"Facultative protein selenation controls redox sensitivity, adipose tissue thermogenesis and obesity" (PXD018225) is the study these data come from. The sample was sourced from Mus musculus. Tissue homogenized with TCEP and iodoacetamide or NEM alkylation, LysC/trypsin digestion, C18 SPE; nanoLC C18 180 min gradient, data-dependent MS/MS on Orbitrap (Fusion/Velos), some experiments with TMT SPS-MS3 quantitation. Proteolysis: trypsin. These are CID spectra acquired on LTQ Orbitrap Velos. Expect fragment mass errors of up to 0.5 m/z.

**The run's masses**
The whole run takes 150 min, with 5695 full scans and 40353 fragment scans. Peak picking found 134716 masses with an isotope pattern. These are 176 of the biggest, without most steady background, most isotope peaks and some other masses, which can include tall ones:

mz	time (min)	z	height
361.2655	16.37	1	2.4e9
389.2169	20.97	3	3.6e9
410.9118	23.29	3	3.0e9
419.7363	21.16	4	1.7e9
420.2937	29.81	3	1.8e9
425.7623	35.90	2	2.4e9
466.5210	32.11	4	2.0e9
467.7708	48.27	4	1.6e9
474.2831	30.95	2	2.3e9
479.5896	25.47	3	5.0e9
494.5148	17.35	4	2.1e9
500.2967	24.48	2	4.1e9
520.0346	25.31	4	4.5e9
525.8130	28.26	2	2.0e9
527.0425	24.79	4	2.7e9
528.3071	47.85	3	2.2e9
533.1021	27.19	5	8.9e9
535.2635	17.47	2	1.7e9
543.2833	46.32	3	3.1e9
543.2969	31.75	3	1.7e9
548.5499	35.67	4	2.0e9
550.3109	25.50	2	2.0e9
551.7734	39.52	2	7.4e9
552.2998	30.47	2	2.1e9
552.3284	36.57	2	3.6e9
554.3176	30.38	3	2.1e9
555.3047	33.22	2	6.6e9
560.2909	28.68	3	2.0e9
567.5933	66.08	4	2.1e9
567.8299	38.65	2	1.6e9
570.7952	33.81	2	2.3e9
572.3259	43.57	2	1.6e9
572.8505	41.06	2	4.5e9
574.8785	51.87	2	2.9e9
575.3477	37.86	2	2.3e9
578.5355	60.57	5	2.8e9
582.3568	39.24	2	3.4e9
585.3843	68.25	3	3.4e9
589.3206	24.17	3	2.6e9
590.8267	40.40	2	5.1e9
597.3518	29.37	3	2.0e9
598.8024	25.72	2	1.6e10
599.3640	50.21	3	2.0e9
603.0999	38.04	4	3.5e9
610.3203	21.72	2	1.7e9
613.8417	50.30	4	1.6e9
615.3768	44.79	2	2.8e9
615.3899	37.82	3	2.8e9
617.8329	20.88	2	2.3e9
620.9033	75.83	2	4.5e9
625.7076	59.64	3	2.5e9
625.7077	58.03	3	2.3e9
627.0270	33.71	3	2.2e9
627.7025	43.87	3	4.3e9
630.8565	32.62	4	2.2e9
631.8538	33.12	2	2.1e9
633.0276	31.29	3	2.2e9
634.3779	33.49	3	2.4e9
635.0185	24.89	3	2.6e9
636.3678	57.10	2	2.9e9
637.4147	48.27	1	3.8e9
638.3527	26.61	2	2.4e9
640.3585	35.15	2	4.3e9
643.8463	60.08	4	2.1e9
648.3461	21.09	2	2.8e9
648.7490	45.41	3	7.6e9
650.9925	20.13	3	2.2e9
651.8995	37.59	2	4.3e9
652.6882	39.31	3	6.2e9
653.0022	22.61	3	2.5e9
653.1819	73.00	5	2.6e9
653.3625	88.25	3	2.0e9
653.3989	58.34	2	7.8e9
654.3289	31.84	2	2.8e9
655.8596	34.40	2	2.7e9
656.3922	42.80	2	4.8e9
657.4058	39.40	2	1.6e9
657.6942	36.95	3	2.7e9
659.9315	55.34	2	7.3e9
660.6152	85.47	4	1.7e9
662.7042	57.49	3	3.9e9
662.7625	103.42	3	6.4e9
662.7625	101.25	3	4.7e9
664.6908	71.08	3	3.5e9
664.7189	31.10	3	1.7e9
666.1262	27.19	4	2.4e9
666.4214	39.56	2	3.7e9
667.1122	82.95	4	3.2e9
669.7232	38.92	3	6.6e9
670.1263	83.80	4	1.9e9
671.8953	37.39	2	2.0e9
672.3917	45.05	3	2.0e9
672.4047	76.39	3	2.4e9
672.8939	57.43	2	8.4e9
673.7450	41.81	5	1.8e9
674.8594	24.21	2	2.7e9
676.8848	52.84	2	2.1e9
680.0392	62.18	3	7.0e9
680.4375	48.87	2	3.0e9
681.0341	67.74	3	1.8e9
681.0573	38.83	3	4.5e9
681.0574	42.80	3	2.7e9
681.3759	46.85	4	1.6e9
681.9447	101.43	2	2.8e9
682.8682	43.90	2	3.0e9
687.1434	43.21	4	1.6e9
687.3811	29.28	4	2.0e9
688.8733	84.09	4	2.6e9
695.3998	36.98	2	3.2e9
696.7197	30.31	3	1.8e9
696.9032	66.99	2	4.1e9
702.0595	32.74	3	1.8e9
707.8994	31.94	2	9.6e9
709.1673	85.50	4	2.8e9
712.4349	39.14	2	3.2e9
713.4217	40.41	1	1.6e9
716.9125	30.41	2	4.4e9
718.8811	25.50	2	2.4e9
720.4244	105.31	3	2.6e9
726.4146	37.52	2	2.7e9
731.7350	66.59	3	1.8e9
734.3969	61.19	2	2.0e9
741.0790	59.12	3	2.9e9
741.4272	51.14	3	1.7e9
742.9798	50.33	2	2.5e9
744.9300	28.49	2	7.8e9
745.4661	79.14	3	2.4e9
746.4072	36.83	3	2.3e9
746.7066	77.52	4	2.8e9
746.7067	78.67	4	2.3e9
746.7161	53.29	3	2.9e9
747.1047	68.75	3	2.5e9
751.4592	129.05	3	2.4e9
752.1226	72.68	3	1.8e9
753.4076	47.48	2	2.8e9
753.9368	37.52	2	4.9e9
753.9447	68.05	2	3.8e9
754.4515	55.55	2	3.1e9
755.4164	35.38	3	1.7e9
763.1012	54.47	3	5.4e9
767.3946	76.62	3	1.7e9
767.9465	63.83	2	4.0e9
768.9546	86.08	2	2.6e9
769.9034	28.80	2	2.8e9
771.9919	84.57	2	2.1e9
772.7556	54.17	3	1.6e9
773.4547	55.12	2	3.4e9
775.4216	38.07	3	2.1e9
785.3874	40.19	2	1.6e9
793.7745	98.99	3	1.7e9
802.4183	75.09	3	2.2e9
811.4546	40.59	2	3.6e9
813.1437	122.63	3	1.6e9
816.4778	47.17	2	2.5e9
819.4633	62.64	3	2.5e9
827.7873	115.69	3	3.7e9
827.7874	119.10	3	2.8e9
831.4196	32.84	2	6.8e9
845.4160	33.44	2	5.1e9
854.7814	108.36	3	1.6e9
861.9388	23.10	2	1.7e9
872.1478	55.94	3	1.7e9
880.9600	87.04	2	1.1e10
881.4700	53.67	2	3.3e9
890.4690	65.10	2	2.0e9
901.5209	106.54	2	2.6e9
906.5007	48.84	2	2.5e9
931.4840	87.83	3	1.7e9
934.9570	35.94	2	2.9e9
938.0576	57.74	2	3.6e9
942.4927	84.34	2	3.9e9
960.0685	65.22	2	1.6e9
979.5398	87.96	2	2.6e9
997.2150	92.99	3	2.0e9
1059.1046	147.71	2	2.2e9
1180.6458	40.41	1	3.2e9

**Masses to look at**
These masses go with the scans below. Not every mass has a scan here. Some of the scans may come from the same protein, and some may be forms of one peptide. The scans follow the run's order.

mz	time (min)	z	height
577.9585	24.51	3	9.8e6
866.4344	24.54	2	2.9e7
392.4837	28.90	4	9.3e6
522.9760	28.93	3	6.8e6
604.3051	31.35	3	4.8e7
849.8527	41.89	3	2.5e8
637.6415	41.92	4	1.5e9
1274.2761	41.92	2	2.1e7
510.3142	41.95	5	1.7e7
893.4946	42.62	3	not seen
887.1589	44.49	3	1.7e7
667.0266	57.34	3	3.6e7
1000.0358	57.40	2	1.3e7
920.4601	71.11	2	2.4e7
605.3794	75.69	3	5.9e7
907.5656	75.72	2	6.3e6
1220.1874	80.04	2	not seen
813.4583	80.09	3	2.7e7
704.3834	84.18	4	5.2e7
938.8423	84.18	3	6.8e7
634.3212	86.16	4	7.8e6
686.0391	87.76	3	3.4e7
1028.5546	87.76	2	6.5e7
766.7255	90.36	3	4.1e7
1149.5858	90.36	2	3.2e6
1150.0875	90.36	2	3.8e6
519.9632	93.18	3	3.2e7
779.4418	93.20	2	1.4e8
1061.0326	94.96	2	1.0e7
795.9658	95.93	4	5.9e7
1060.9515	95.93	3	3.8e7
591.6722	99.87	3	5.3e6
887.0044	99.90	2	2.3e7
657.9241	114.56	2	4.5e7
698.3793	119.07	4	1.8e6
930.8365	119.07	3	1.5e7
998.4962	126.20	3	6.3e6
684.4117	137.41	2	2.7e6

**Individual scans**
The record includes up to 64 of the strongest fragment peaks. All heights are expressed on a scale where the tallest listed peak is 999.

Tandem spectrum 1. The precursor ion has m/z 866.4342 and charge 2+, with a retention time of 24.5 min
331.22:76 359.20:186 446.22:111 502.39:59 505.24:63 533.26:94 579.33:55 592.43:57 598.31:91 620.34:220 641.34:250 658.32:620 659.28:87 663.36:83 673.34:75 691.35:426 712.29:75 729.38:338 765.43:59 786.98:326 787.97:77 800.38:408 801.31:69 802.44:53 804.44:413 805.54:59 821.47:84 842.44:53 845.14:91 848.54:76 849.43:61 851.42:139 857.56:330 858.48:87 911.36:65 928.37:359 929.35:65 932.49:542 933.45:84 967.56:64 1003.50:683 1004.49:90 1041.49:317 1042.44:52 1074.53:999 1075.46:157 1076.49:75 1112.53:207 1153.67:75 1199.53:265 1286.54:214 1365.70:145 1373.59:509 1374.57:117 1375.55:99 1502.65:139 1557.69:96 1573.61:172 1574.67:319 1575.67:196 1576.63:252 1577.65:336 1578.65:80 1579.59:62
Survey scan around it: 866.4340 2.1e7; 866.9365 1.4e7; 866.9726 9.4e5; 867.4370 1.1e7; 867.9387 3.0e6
Best candidate: (+229.16)-ESSSALQAAPC(+125.05)SAR
Match probability: 0.99
Protein: 3-ketoacyl-CoA thiolase A, peroxisomal (Acaa1a, Q921H8)
Labelled peaks: a1 (331.22), b1 (359.20), b2 (446.22), a3 (505.24), b3 (533.26), a4 (592.43), b4 (620.34), y5-NH3 (641.34), y5 (658.32), y5 iso1 (659.28), a5 (663.36), b5-H2O (673.34), b5 (691.35), y6-NH3 (712.29), y6 (729.38), y7 (800.38), y7 iso1 (801.31), b6 (804.44), b6 iso1 (805.54), precursor-H2O++ (857.56), y8-NH3 (911.36), y8 (928.37), y8 iso1 (929.35), b7 (932.49), b7 iso1 (933.45), b8 (1003.50), b8 iso1 (1004.49), y9 (1041.49), y9 iso1 (1042.44), b9 (1074.53), b9 iso1 (1075.46), y10 (1112.53), b10-H2O (1153.67), y11 (1199.53), y12 (1286.54), y13 (1373.59), y13 iso1 (1374.57), b13 (1557.69)

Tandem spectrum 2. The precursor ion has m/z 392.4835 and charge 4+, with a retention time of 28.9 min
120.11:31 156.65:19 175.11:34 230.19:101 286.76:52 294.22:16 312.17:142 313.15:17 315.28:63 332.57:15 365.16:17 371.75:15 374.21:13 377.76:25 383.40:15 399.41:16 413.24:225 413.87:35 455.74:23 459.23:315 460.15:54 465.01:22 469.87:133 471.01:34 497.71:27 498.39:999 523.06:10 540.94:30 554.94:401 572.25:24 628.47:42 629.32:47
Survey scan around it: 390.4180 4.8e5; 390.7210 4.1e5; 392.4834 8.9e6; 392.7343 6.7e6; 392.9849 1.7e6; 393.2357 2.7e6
Best candidate: (+229.16)-RPEAAALGLFHR
Match probability: 0.99
Protein: Mitochondrial potassium channel (Ccdc51, Q3URS9)
Labelled peaks: Imm-F (120.11), y1 (175.11), y3++ (230.19), y4++ (286.76), y2 (312.17), y5++ (315.28), b5++ (377.76), b6++ (413.24), y3 (459.23), y3 iso1 (460.15), b7++ (469.87), b8++ (498.39), b9++ (554.94), y4 (572.25), b10++ (628.47), y5 (629.32)

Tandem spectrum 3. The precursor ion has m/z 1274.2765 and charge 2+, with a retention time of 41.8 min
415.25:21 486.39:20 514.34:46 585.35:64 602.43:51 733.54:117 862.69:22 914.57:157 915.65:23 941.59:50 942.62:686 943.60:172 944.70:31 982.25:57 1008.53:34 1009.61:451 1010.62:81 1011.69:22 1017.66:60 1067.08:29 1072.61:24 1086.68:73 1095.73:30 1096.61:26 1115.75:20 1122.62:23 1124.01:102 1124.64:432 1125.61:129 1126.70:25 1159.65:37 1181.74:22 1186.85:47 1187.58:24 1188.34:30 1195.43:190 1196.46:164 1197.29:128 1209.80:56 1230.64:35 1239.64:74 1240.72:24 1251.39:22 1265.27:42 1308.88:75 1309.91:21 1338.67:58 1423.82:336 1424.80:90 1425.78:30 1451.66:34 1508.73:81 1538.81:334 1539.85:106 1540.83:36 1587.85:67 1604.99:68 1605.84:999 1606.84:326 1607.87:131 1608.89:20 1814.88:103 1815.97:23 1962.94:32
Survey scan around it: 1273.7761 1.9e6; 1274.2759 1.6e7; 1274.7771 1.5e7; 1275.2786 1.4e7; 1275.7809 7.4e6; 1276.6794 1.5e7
Best candidate: (+229.16)-ANVAK(+229.16)PGLVDDFEK(+229.16)K(+229.16)
Match probability: 0.99
Protein: ATP synthase peripheral stalk subunit d, mitochondrial (Atp5pd, Q9DCX2)
Labelled peaks: b2 (415.25), a3 (486.39), b3 (514.34), b4 (585.35), y2 (733.54), y3 (862.69), a5 (914.57), b5 (942.62), b5 iso1 (943.60), y11++ (982.25), y12-H2O++ (1008.53), y4 (1009.61), y4 iso1 (1010.62), y12++ (1017.66), y13++ (1067.08), b7 (1096.61), y14++ (1124.01), y5 (1124.64), y5 iso1 (1125.61), a8 (1181.74), b8 (1209.80), y6 (1239.64), y6 iso1 (1240.72), precursor-H2O++ (1265.27), b9 (1308.88), b9 iso1 (1309.91), y7 (1338.67), b10 (1423.82), b10 iso1 (1424.80), y9 (1508.73), b11 (1538.81), b11 iso1 (1539.85), y10-H2O (1587.85), y10 (1605.84), y10 iso1 (1606.84), b13 (1814.88), b13 iso1 (1815.97)

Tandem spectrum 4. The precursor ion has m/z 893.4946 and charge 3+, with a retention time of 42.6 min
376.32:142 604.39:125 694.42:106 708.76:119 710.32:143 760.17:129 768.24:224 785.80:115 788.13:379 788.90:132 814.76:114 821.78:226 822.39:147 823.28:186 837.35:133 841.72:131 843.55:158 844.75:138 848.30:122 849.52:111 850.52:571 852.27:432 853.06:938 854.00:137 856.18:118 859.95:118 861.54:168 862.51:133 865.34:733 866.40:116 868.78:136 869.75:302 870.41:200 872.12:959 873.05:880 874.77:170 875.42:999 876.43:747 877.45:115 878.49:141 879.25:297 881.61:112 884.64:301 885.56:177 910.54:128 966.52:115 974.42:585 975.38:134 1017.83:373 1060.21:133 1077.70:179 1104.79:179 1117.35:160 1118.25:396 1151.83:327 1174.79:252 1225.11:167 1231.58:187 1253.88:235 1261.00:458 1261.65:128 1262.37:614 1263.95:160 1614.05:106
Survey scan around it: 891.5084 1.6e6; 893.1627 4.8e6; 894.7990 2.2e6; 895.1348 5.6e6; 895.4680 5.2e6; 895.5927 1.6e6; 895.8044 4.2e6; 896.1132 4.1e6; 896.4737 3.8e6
Best candidate: (+229.16)-TITVSQDEGVRPSTTMQGLAK(+229.16) picked at isotope +1
Match probability: 0.30
Close rivals: (+229.16)-TITVSQDEGVRPSTTMQ(+0.98)GLAK(+229.16) [0.25]; (+229.16)-TITVSQ(+0.98)DEGVRPSTTMQGLAK(+229.16) [0.20]
Protein: 3-ketoacyl-CoA thiolase A, peroxisomal (Acaa1a, Q921H8) (or a close relative), if the peptide is right
Labelled peaks (best match): y1 (376.32), b11++ (708.76), y11++ (710.32), y13++ (788.13), y14-H2O++ (843.55), y14++ (852.27), b7 or y16++ (974.42), y17++ (1017.83), y19++ (1117.35), b20++ (1151.83), y10 (1262.37)

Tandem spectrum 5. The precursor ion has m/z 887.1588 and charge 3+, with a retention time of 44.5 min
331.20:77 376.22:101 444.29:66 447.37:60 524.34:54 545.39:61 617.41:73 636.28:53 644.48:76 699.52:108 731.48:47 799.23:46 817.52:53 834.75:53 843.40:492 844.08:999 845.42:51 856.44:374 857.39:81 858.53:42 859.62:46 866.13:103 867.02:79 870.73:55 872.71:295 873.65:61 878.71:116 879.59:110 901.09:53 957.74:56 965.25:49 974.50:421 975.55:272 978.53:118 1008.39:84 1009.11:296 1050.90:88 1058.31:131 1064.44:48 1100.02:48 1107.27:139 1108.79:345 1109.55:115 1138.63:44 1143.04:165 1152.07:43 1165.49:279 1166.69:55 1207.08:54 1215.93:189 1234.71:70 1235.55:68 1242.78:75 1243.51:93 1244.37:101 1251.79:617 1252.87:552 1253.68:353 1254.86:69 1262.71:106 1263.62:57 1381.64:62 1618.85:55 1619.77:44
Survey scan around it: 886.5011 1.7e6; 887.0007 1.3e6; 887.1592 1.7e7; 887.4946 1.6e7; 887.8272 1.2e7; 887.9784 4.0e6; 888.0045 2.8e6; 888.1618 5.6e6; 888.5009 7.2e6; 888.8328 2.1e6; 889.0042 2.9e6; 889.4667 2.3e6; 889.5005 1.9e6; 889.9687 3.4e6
Best candidate: (+229.16)-TITVSQDE(-18.01)GVRPSTTMQGLAK(+229.16)
Match probability: 0.70
Protein: 3-ketoacyl-CoA thiolase A, peroxisomal (Acaa1a, Q921H8) (or a close relative), if the peptide is right
Labelled peaks: b1 (331.20), y1 (376.22), b2 (444.29), y2 (447.37), b3 (545.39), y4 (617.41), b4 (644.48), b11++ (699.52), b5 (731.48), y14++ (843.40), b6 (859.62), y15++ (901.09), y16++ (965.25), b7 (974.50), b7 iso1 (975.55), y17++ (1008.39), b18++ (1050.90), y18++ (1058.31), b19++ (1107.27), y19++ (1108.79), b20++ (1143.04), y9 or y20++ (1165.49), y10 (1262.71), y10 iso1 (1263.62)

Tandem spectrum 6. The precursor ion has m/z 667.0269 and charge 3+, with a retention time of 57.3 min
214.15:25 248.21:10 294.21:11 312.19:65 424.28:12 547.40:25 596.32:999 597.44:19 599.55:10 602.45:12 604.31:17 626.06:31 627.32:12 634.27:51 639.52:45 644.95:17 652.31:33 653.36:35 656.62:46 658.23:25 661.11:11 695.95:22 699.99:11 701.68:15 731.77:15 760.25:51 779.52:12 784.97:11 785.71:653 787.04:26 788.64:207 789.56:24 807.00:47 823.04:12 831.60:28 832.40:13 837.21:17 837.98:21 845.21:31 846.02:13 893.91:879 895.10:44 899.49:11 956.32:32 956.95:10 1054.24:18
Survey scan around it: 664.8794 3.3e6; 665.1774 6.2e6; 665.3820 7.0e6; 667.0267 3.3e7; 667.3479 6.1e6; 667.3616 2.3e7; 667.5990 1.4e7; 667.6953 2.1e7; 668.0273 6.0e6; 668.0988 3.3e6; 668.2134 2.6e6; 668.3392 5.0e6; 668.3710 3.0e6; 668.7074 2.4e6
Best candidate: VNPLGGAIALGHPLGC(+125.05)TGAR
Match probability: 0.99
Protein: 3-ketoacyl-CoA thiolase A, peroxisomal (Acaa1a, Q921H8) (or a close relative)
Labelled peaks: b2 (214.15), y10++ (547.40), y18+++ (596.32), y19+++ (634.27), y12++ (639.52), y13++ (695.95), y15++ (760.25), y16++ (788.64), y17++ (845.21), y18++ (893.91)

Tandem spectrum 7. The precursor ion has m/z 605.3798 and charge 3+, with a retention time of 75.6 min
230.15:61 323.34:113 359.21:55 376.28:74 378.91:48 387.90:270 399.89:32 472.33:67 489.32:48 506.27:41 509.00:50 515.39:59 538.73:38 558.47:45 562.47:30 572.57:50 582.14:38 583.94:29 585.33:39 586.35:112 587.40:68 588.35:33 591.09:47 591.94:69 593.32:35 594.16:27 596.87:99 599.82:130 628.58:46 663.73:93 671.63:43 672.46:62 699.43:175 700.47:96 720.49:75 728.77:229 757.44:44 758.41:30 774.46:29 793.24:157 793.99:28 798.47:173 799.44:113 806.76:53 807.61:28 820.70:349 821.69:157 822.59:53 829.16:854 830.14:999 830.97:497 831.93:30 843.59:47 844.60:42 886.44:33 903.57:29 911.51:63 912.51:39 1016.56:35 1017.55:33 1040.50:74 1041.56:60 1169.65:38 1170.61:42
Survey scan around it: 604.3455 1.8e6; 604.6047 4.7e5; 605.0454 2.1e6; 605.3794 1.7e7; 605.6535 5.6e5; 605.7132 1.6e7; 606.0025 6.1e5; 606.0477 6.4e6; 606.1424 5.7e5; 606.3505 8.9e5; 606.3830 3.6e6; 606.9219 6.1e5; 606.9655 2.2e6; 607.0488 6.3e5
Best candidate: (+229.16)-ELNLVLEEIK(+229.16)R
Match probability: 0.99
Protein: Alpha-1,3-mannosyl-glycoprotein 4-beta-N-acetylglucosaminyltransferase B (Mgat4b, Q812F8)
Labelled peaks: y3++ (323.34), b1 (359.21), y4++ (387.90), b5++ (399.89), b2 (472.33), y6++ (509.00), b8++ (585.33), b3 (586.35), b4 (699.43), b4 iso1 (700.47), y10++ (728.77), y4-NH3 (757.44), y4 (774.46), b5 (798.47), b5 iso1 (799.44), b10++ (820.70), y5 (903.57), b6 (911.51), b6 iso1 (912.51), y6 (1016.56), b8 (1169.65)

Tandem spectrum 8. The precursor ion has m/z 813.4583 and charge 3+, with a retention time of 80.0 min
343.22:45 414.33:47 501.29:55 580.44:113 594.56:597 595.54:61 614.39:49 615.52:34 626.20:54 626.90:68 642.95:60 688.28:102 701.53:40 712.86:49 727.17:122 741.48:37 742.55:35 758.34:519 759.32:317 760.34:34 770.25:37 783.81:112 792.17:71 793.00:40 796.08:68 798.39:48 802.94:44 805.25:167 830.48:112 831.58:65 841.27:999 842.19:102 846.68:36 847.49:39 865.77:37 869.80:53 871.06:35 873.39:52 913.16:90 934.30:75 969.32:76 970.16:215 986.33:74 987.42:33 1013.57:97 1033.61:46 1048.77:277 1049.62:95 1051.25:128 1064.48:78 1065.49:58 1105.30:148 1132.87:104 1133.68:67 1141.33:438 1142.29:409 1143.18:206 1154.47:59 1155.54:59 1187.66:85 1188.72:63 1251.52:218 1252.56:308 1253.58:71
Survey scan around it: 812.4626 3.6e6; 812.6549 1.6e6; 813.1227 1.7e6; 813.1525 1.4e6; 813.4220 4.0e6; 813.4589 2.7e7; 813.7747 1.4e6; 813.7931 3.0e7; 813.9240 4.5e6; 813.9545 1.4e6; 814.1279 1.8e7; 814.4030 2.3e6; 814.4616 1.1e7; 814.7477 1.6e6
Best candidate: (+229.16)-LASLSEK(+229.16)PPAIDWAYYR
Match probability: 0.99
Protein: ATP synthase peripheral stalk subunit d, mitochondrial (Atp5pd, Q9DCX2)
Labelled peaks: b1 (343.22), b2 (414.33), b7++ (594.56), b4 (614.39), y10++ (626.20), b8++ (642.95), b5 (701.53), b10++ (727.17), y5 (758.34), y5 iso1 (759.32), b11++ (783.81), y11++ (805.25), b6 (830.48), b6 iso1 (831.58), b12++ (841.27), y6 (873.39), y13++ (913.16), y7 (986.33), y7 iso1 (987.42), y16++ (1048.77), b15++ (1051.25), b16++ (1132.87), y9 (1154.47), b7 (1187.66), b7 iso1 (1188.72), y10 (1251.52)

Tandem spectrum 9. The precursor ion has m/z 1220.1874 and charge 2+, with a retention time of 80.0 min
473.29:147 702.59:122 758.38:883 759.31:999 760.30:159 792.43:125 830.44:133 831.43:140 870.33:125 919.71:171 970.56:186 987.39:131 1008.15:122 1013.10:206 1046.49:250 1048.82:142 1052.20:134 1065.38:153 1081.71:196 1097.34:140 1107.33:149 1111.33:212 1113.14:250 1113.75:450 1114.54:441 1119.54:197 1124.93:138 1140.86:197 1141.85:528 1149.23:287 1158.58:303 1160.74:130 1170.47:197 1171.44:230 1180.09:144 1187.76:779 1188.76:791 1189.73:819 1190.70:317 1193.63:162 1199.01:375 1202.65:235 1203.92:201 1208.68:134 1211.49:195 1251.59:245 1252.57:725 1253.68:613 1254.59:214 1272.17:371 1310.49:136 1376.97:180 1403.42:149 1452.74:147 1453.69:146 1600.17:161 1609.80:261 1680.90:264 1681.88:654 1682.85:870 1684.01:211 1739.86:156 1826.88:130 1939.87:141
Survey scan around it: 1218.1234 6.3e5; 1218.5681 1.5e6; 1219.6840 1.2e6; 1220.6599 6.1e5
Best candidate: (+229.16)-LASLSEK(+229.16)PPAIDWAYYR picked at isotope +1
Match probability: 0.75
Protein: ATP synthase peripheral stalk subunit d, mitochondrial (Atp5pd, Q9DCX2), if the peptide is right
Labelled peaks: a3 (473.29), y5 (758.38), b6 (830.44), y15++ (1013.10), y16++ (1048.82), b7 (1187.76), precursor-NH3++ (1211.49), y10 (1251.59), b10 (1452.74), b10 iso1 (1453.69), b12 (1680.90)

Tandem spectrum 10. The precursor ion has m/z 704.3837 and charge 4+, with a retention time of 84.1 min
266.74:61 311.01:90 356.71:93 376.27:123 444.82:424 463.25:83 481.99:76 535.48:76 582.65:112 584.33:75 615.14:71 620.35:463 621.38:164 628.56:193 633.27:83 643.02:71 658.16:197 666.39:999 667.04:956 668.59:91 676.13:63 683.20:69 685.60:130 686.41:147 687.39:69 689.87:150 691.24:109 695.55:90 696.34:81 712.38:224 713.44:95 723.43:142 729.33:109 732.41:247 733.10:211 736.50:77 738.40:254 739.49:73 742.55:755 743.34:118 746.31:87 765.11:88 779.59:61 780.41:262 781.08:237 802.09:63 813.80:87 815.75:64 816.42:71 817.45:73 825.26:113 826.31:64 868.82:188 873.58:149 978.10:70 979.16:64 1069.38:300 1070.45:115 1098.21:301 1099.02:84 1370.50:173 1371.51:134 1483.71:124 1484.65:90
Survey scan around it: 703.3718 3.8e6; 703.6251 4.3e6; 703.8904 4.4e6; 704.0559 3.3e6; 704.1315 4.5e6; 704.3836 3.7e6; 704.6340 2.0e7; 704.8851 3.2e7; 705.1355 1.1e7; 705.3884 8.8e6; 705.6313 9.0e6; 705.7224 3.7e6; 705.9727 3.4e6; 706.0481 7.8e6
Best candidate: (+229.16)-YMTISDEWDIPEK(+229.16)QPFK(+229.16)
Match probability: 0.99
Protein: Eukaryotic translation initiation factor 3 subunit B (Eif3b, Q8JZQ9)
Labelled peaks: y1 (376.27), y10+++ (582.65), y3 (620.35), y3 iso1 (621.38), b8++ (628.56), y7++ (666.39), y8++ (723.43), b4 (738.40), b4 iso1 (739.49), b10++ (742.55), y9++ (780.41), b5 (825.26), b5 iso1 (826.31), y10++ (873.58), b7 (1069.38), b7 iso1 (1070.45), b14++ (1098.21), b9 (1370.50), b9 iso1 (1371.51), b10 (1483.71), b10 iso1 (1484.65)

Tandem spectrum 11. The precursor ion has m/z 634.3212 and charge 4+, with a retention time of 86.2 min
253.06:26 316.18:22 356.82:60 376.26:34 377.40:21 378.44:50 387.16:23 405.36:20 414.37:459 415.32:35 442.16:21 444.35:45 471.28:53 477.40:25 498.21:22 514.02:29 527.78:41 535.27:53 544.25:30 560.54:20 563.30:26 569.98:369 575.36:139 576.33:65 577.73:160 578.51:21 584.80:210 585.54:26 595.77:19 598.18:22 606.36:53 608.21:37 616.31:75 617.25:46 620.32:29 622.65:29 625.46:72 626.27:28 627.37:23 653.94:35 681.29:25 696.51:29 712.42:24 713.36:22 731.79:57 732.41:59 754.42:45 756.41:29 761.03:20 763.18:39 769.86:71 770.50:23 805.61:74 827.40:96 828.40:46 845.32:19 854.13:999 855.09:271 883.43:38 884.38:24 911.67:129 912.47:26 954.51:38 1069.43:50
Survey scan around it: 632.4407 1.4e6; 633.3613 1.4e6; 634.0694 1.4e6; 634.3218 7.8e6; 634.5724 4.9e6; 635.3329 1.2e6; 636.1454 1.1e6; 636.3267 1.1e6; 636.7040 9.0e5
Best candidate: (+229.16)-TIMHDPFAMRPFFGYNFGR picked at isotope +1
Match probability: 0.99
Protein: Phosphoenolpyruvate carboxykinase [GTP], mitochondrial (Pck2, Q8BH04)
Labelled peaks: b5++ (414.37), b2 (444.35), y14+++ (569.98), b3 (575.36), b3 iso1 (576.33), b4 (712.42), y13++ (805.61), b5 (827.40), b5 iso1 (828.40), y14++ (854.13), y15++ (911.67)

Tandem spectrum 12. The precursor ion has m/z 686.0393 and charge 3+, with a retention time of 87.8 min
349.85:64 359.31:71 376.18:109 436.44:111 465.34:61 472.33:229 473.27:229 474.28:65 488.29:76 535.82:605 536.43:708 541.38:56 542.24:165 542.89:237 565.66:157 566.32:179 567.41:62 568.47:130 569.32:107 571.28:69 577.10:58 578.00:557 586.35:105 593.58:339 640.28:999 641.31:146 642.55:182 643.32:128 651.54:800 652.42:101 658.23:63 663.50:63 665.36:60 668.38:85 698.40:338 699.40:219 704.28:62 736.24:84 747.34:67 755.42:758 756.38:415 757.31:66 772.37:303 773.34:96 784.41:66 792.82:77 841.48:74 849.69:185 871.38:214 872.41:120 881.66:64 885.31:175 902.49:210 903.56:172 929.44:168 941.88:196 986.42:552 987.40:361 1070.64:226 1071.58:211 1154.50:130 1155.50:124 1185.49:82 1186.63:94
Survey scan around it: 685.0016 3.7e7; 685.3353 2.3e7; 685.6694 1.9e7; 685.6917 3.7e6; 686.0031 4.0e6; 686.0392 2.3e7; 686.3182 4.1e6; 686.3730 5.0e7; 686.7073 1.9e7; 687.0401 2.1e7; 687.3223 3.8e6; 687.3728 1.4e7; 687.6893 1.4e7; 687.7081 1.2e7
Best candidate: (+229.16)-GVAEGEVDPAFGPLEALR
Match probability: 0.99
Protein: Alpha-1,3-mannosyl-glycoprotein 4-beta-N-acetylglucosaminyltransferase B (Mgat4b, Q812F8)
Labelled peaks: y6++ (349.85), y3 (359.31), y4 (488.29), y10++ (535.82), b9++ (542.24), b10++ (578.00), b4 (586.35), y11++ (593.58), b11-H2O++ or y12++ (642.55), b11++ (651.54), y6 (698.40), y14++ (736.24), y7 (755.42), y7 iso1 (756.38), b6 (772.37), b6 iso1 (773.34), b15++ (849.69), b7 (871.38), b7 iso1 (872.41), y17++ or b16++ (885.31), y8 (902.49), b8 (986.42), b8 iso1 (987.40), y10 (1070.64), b10 (1154.50), y11 (1185.49)

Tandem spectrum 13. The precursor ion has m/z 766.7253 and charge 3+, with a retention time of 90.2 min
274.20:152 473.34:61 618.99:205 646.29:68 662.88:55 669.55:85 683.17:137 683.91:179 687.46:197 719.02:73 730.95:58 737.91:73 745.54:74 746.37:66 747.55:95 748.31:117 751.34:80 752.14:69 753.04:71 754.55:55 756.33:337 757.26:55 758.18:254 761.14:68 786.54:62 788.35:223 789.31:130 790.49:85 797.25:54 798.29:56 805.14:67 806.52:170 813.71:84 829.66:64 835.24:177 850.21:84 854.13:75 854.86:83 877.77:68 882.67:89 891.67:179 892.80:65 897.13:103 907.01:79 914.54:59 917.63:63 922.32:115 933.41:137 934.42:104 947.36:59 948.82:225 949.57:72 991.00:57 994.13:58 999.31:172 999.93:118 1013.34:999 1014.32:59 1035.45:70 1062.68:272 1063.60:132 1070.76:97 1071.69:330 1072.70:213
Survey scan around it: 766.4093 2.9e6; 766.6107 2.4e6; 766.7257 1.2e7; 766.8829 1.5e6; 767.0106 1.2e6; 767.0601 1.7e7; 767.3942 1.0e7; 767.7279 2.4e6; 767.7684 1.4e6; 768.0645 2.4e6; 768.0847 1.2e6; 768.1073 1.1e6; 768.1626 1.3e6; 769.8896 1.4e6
Best candidate: (+229.16)-AWWDRYEEFVGLNEVR
Match probability: 0.99
Protein: Mitochondrial potassium channel (Ccdc51, Q3URS9)
Labelled peaks: y2 (274.20), b7++ (618.99), b8++ (683.17), y6 (687.46), y12++ (756.33), y7 (786.54), b4 (788.35), b4 iso1 (789.31), b10++ (806.52), y13++ (813.71), b11++ (835.24), b12-H2O++ (882.67), b12++ (891.67), y8 (933.41), y8 iso1 (934.42), b13++ (948.82), y15++ (999.31), b14++ (1013.34), b15++ or y9 (1062.68)

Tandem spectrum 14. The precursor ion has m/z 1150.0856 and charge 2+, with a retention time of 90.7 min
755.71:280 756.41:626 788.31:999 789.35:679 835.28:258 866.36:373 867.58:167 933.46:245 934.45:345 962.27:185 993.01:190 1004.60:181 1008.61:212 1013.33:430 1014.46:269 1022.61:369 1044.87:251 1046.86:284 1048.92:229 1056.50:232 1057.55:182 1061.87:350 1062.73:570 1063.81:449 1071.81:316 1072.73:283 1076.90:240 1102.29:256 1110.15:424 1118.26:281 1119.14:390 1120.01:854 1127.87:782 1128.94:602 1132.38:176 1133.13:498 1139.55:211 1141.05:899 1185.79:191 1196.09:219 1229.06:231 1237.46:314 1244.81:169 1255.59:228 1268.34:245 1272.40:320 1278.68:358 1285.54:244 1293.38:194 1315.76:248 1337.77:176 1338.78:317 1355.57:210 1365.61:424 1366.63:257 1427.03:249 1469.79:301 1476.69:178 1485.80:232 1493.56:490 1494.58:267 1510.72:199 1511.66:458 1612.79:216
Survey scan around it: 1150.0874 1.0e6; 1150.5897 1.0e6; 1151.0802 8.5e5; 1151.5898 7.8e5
Best candidate: (+229.16)-AWWDRYEEFVGLNEVR picked at isotope +1
Match probability: 0.50
Protein: Mitochondrial potassium channel (Ccdc51, Q3URS9), if the peptide is right
Labelled peaks: b4 (788.31), y8 (933.46), y9 (1062.73), y9 iso1 (1063.81), b8 (1365.61), b8 iso1 (1366.63), y12 (1510.72)

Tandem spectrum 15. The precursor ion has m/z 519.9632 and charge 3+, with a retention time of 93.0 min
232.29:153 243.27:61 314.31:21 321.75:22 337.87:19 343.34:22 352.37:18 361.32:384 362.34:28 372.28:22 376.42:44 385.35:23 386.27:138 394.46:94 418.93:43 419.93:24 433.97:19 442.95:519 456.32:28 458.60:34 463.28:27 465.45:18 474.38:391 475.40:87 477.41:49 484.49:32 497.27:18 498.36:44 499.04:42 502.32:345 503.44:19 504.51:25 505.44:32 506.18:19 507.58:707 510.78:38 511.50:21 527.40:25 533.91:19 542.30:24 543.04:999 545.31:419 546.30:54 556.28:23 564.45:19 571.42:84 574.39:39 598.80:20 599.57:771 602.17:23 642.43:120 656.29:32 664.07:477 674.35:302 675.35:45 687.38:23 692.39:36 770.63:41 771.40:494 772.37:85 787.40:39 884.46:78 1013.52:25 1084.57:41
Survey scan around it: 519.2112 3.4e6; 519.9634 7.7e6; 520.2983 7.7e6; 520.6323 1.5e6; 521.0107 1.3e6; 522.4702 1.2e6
Best candidate: (+229.16)-EVLAELEALEGR
Match probability: 0.99
Protein: Phosphoenolpyruvate carboxykinase [GTP], mitochondrial (Pck2, Q8BH04)
Labelled peaks: y2 (232.29), y3 (361.32), y3 iso1 (362.34), y7++ (394.46), b6++ (442.95), y4-H2O (456.32), y4 (474.38), y4 iso1 (475.40), b7++ (507.58), y5-H2O (527.40), b8++ (543.04), y5 (545.31), y5 iso1 (546.30), b3 (571.42), b9++ (599.57), b4 (642.43), b10++ (664.07), y6 (674.35), y6 iso1 (675.35), b11++ (692.39), b5 (771.40), b5 iso1 (772.37), y7 (787.40), b6 (884.46), b7 (1013.52), b8 (1084.57)

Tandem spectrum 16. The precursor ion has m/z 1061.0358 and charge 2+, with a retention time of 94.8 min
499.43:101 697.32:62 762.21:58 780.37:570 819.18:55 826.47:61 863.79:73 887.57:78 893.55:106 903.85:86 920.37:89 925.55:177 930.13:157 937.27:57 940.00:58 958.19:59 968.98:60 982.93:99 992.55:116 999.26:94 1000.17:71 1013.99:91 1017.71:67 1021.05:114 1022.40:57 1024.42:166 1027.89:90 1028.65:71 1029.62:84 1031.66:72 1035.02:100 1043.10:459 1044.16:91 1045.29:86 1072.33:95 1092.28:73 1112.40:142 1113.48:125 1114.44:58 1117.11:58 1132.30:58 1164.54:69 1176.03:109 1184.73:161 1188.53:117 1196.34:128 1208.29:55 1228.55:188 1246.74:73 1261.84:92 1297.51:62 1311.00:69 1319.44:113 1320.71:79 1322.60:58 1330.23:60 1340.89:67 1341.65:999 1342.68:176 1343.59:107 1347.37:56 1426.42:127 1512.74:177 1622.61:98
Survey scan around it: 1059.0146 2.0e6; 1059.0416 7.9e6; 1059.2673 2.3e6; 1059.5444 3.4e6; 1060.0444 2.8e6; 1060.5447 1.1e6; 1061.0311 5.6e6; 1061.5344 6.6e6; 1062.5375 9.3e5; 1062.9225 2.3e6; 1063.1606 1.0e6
Best candidate: (+229.16)-LGVPTEVSTDIPEMDTST
Match probability: 0.90
Protein: Zinc finger protein 593 (Znf593, Q9DB42)
Labelled peaks: b3 (499.43), b5 (697.32), y7-H2O (762.21), y7 (780.37), b6 (826.47), y8 (893.55), b7 (925.55), y11 (1196.34), b10 (1228.55), b11 (1341.65), b11 iso1 (1342.68), y15 (1622.61)

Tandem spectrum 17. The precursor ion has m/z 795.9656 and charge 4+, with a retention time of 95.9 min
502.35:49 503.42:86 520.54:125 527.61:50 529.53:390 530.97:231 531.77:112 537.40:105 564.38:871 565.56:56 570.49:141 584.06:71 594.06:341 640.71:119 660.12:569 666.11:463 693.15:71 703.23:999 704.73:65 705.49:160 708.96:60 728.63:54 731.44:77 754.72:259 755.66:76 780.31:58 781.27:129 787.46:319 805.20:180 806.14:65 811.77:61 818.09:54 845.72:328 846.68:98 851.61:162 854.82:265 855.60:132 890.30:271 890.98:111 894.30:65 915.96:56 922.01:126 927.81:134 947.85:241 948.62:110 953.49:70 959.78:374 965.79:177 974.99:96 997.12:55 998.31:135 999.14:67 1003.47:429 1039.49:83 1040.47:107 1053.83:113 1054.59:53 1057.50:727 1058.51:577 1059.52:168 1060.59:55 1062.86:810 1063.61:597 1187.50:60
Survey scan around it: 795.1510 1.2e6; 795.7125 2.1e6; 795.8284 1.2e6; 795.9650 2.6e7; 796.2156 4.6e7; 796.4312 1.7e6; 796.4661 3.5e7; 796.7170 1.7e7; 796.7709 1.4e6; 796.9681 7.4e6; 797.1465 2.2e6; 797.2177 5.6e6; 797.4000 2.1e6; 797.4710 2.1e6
Best candidate: (+229.16)-QK(+229.16)VPAALLEVTVADTEPTQTQTLLR
Match probability: 0.99
Protein: Piezo-type mechanosensitive ion channel component 1 (Piezo1, E2JF22)
Labelled peaks: y4 (502.35), y9++ (529.53), b7++ (584.06), y10++ (594.06), b8++ (640.71), y6 (731.44), b10++ (754.72), b11++ (805.20), b12-H2O++ (845.72), b12++ (854.82), b13++ (890.30), b14++ (947.85), b15++ (998.31), y9-H2O (1039.49), b6 or b16-H2O++ (1053.83), y9 (1057.50), y9 iso1 (1058.51), b16++ (1062.86)

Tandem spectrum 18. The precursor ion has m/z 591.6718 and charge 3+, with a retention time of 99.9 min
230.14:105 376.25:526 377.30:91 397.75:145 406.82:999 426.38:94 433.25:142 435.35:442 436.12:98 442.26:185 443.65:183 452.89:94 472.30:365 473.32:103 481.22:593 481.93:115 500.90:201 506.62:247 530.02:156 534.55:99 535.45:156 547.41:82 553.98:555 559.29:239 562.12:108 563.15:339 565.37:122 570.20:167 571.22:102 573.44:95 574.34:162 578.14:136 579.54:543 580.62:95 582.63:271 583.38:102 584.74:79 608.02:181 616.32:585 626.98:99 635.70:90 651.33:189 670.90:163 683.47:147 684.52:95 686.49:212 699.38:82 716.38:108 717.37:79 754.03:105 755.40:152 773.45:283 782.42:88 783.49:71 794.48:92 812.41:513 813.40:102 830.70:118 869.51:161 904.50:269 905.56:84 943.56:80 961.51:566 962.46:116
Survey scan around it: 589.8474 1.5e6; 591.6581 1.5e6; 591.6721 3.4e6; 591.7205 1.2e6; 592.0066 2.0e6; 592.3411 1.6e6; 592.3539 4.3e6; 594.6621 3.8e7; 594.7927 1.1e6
Best candidate: (+229.16)-VLPFSMGPVGSPLSR
Match probability: 0.99
Protein: Phosphoenolpyruvate carboxykinase [GTP], mitochondrial (Pck2, Q8BH04)
Labelled peaks: y8++ (406.82), y9++ (435.35), b2 (442.26), y4 (472.30), y4 iso1 (473.32), b7++ (481.22), y10++ (500.90), b8++ (530.02), y5 (559.29), b9++ (579.54), b10++ (608.02), y6 (616.32), b11++ (651.33), b4 (686.49), b5-H2O (755.40), b5 (773.45), y8 (812.41), y8 iso1 (813.40), y9 (869.51), b6 (904.50), b6 iso1 (905.56), b7 (961.51), b7 iso1 (962.46)

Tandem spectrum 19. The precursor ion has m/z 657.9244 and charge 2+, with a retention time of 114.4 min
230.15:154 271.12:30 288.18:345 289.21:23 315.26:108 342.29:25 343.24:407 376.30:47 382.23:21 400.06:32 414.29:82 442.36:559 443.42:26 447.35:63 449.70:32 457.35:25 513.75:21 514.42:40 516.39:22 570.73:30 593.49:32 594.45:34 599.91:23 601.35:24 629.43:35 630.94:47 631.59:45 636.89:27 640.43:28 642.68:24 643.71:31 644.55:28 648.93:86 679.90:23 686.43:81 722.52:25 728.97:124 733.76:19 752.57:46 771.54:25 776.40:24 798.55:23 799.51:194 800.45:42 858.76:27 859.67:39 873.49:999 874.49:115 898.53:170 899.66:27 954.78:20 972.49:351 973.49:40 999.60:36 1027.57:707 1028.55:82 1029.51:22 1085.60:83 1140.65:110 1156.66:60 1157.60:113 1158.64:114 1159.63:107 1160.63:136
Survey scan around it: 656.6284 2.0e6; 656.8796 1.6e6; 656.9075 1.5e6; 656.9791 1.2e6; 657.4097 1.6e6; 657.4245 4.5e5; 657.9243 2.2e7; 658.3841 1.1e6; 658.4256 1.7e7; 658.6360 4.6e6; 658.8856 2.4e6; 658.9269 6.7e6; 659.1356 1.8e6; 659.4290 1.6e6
Best candidate: (+229.16)-LVPFLVELR
Match probability: 0.99
Protein: Piezo-type mechanosensitive ion channel component 1 (Piezo1, E2JF22)
Labelled peaks: y2-NH3 (271.12), y2 (288.18), a1 (315.26), b1 (343.24), a2 (414.29), b2 (442.36), b2 iso1 (443.42), y4 (516.39), y5 (629.43), precursor-H2O++ (648.93), b4 (686.43), a5 (771.54), y6 (776.40), b5 (799.51), b5 iso1 (800.45), y7 (873.49), y7 iso1 (874.49), b6 (898.53), b6 iso1 (899.66), y8 (972.49), y8 iso1 (973.49), a7 (999.60), b7 (1027.57), b7 iso1 (1028.55), b8 (1140.65)

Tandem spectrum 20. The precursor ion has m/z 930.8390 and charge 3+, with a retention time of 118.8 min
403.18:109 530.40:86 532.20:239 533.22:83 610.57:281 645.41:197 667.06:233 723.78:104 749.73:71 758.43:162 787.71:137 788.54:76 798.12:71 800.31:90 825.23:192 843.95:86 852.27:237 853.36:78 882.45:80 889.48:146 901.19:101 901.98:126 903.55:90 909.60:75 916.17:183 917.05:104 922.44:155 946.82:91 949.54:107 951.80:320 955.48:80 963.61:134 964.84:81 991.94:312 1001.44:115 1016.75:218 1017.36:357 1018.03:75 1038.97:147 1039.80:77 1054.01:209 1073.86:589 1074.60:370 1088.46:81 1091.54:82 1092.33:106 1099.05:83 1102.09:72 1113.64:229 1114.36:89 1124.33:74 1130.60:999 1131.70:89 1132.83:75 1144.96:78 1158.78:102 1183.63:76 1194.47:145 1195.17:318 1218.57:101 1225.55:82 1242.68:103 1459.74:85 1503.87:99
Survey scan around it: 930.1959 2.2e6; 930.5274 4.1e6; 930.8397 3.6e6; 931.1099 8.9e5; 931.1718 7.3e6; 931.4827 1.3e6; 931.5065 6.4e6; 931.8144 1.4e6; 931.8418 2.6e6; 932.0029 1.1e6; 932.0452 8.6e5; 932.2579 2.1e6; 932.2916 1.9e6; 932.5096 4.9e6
Best candidate: (+229.16)-HLEILQQQLLQEQAMLLEC(+125.05)R
Match probability: 0.99
Protein: non-specific serine/threonine protein kinase (mKIAA0687, Q6ZQ68)
Labelled peaks: y2 (403.18), y3 (532.20), y3 iso1 (533.22), b8++ (610.57), y4 (645.41), b9++ (667.06), b10++ (723.78), y5 (758.43), b11++ (787.71), b12++ (852.27), y6 (889.48), b13++ (916.17), b14++ (951.80), b6 (963.61), b15++ (1017.36), b16++ (1073.86), b7-NH3 (1074.60), y8 (1088.46), y17++ or b7 (1091.54), b17++ (1130.60)

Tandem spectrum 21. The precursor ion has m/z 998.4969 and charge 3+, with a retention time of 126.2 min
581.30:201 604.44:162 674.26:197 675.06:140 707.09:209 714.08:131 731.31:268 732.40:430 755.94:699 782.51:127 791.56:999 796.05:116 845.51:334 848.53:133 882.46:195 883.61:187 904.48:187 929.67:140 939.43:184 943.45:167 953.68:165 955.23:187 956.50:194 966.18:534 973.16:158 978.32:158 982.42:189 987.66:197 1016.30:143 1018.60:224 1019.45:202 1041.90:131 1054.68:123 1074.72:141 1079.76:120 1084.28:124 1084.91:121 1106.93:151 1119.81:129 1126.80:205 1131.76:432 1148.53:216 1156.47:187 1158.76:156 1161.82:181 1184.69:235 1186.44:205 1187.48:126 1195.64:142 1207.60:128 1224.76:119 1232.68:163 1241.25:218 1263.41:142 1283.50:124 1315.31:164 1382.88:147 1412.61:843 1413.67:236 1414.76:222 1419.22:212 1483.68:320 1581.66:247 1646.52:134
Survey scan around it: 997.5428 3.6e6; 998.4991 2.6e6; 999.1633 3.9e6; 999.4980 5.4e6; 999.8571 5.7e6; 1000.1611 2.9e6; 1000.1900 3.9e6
Best candidate: (+229.16)-DDRDSPVFWYAPEC(+125.05)LIQC(+125.05)K(+229.16)
Match probability: 0.99
Protein: Tyrosine-protein kinase JAK1 (Jak1, P52332)
Labelled peaks: b8++ (581.30), b9++ (674.26), b4 (731.31), y3 (732.40), b10++ (755.94), b11-H2O++ (782.51), b11++ (791.56), y4 (845.51), b13++ (904.48), b14++ (1018.60), b16++ or y15++ (1131.76), y6 or b17-H2O++ (1186.44), b17++ (1195.64), y8 (1412.61), y8 iso1 (1413.67), y9 (1483.68), b11 (1581.66)

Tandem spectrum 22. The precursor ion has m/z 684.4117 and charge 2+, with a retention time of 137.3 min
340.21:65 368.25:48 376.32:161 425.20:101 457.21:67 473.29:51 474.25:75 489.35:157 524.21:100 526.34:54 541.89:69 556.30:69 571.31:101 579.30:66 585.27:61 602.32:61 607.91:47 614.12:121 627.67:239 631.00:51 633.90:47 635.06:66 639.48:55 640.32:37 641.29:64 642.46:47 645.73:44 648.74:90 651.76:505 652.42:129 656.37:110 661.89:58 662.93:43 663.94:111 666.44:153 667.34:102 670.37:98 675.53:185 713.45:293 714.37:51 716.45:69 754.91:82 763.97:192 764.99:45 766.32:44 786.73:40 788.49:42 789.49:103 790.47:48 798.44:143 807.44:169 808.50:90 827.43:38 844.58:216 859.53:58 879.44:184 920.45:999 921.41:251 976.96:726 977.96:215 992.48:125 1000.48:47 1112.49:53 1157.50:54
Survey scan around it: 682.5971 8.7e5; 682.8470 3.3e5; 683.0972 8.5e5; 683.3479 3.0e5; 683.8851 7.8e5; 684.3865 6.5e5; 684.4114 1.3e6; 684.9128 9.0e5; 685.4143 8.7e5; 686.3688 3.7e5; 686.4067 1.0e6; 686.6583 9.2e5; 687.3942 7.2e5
Best candidate: (+229.16)-MQYLNIK(+229.16)
Match probability: 0.90
Protein: Tyrosine-protein kinase JAK1 (Jak1, P52332)
Labelled peaks: y1 (376.32), y2 or b2 (489.35), b3 (652.42), precursor-H2O++ (675.53), y4 (716.45), b5 or y5 (879.44), b6 (992.48)

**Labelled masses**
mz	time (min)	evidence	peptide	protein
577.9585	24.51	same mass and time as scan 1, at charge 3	(+229.16)-ESSSALQAAPC(+125.05)SAR	Acaa1a
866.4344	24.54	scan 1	(+229.16)-ESSSALQAAPC(+125.05)SAR	Acaa1a
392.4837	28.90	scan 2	(+229.16)-RPEAAALGLFHR	Ccdc51
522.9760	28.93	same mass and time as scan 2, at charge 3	(+229.16)-RPEAAALGLFHR	Ccdc51
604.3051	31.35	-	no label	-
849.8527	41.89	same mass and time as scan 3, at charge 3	(+229.16)-ANVAK(+229.16)PGLVDDFEK(+229.16)K(+229.16)	Atp5pd
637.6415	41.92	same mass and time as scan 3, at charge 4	(+229.16)-ANVAK(+229.16)PGLVDDFEK(+229.16)K(+229.16)	Atp5pd
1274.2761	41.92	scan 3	(+229.16)-ANVAK(+229.16)PGLVDDFEK(+229.16)K(+229.16)	Atp5pd
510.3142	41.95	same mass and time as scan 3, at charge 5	(+229.16)-ANVAK(+229.16)PGLVDDFEK(+229.16)K(+229.16)	Atp5pd
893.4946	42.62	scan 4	(+229.16)-TITVSQDEGVRPSTTMQGLAK(+229.16) picked at isotope +1 (only a guess)	Acaa1a (or a close relative), if the peptide is right
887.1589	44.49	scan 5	(+229.16)-TITVSQDE(-18.01)GVRPSTTMQGLAK(+229.16) (uncertain)	Acaa1a (or a close relative), if the peptide is right
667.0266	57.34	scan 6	VNPLGGAIALGHPLGC(+125.05)TGAR	Acaa1a (or a close relative)
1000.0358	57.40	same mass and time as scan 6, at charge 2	VNPLGGAIALGHPLGC(+125.05)TGAR	Acaa1a (or a close relative)
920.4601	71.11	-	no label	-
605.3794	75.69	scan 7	(+229.16)-ELNLVLEEIK(+229.16)R	Mgat4b
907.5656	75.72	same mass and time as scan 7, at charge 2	(+229.16)-ELNLVLEEIK(+229.16)R	Mgat4b
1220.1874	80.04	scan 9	(+229.16)-LASLSEK(+229.16)PPAIDWAYYR picked at isotope +1 (uncertain)	Atp5pd, if the peptide is right
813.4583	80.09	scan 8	(+229.16)-LASLSEK(+229.16)PPAIDWAYYR	Atp5pd
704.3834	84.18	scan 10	(+229.16)-YMTISDEWDIPEK(+229.16)QPFK(+229.16)	Eif3b
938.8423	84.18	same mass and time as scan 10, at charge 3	(+229.16)-YMTISDEWDIPEK(+229.16)QPFK(+229.16)	Eif3b
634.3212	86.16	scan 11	(+229.16)-TIMHDPFAMRPFFGYNFGR picked at isotope +1	Pck2
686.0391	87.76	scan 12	(+229.16)-GVAEGEVDPAFGPLEALR	Mgat4b
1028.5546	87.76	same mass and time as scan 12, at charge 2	(+229.16)-GVAEGEVDPAFGPLEALR	Mgat4b
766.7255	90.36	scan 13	(+229.16)-AWWDRYEEFVGLNEVR	Ccdc51
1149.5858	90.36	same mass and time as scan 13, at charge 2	(+229.16)-AWWDRYEEFVGLNEVR	Ccdc51
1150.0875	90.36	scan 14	(+229.16)-AWWDRYEEFVGLNEVR picked at isotope +1 (uncertain)	Ccdc51, if the peptide is right
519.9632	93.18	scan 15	(+229.16)-EVLAELEALEGR	Pck2
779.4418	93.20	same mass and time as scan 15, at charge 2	(+229.16)-EVLAELEALEGR	Pck2
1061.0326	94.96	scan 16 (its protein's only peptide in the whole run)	(+229.16)-LGVPTEVSTDIPEMDTST	Znf593 (rests on one peptide)
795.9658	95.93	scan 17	(+229.16)-QK(+229.16)VPAALLEVTVADTEPTQTQTLLR	Piezo1
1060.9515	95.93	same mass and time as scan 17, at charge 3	(+229.16)-QK(+229.16)VPAALLEVTVADTEPTQTQTLLR	Piezo1
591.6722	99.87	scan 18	(+229.16)-VLPFSMGPVGSPLSR	Pck2
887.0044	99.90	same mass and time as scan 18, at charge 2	(+229.16)-VLPFSMGPVGSPLSR	Pck2
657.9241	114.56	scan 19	(+229.16)-LVPFLVELR	Piezo1
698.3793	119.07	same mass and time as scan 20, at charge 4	(+229.16)-HLEILQQQLLQEQAMLLEC(+125.05)R	non-specific serine/threonine protein kinase (Q6ZQ68)
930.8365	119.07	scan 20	(+229.16)-HLEILQQQLLQEQAMLLEC(+125.05)R	non-specific serine/threonine protein kinase (Q6ZQ68)
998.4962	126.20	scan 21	(+229.16)-DDRDSPVFWYAPEC(+125.05)LIQC(+125.05)K(+229.16)	Jak1
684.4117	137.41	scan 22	(+229.16)-MQYLNIK(+229.16)	Jak1

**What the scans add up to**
- Scans 1 and 6: 2 peptides of 3-ketoacyl-CoA thiolase A, peroxisomal (Acaa1a, Q921H8). These scans cover residues 16-29 and 366-385 of its 424 residues. 1 of the peptides could also come from a close relative. Scans 4 and 5 may belong here too.
- Scans 2 and 13: 2 peptides of Mitochondrial potassium channel (Ccdc51, Q3URS9). These scans cover residues 45-56 and 78-93 of its 406 residues. Scan 14 may belong here too.
- Scans 3 and 8: 2 peptides of ATP synthase peripheral stalk subunit d, mitochondrial (Atp5pd, Q9DCX2). These scans cover residues 42-73 of its 161 residues. Scan 9 may belong here too.
- Scans 7 and 12: 2 peptides of Alpha-1,3-mannosyl-glycoprotein 4-beta-N-acetylglucosaminyltransferase B (Mgat4b, Q812F8). These scans cover residues 63-73 and 509-526 of its 548 residues.
- Scans 11, 15 and 18: 3 peptides of Phosphoenolpyruvate carboxykinase [GTP], mitochondrial (Pck2, Q8BH04). These scans cover residues 159-173, 492-510 and 625-636 of its 640 residues.
- Scans 17 and 19: 2 peptides of Piezo-type mechanosensitive ion channel component 1 (Piezo1, E2JF22). These scans cover residues 548-572 and 2127-2135 of its 2547 residues.
- Scans 21 and 22: 2 peptides of Tyrosine-protein kinase JAK1 (Jak1, P52332). These scans cover residues 1-7 and 1038-1056 of its 1153 residues.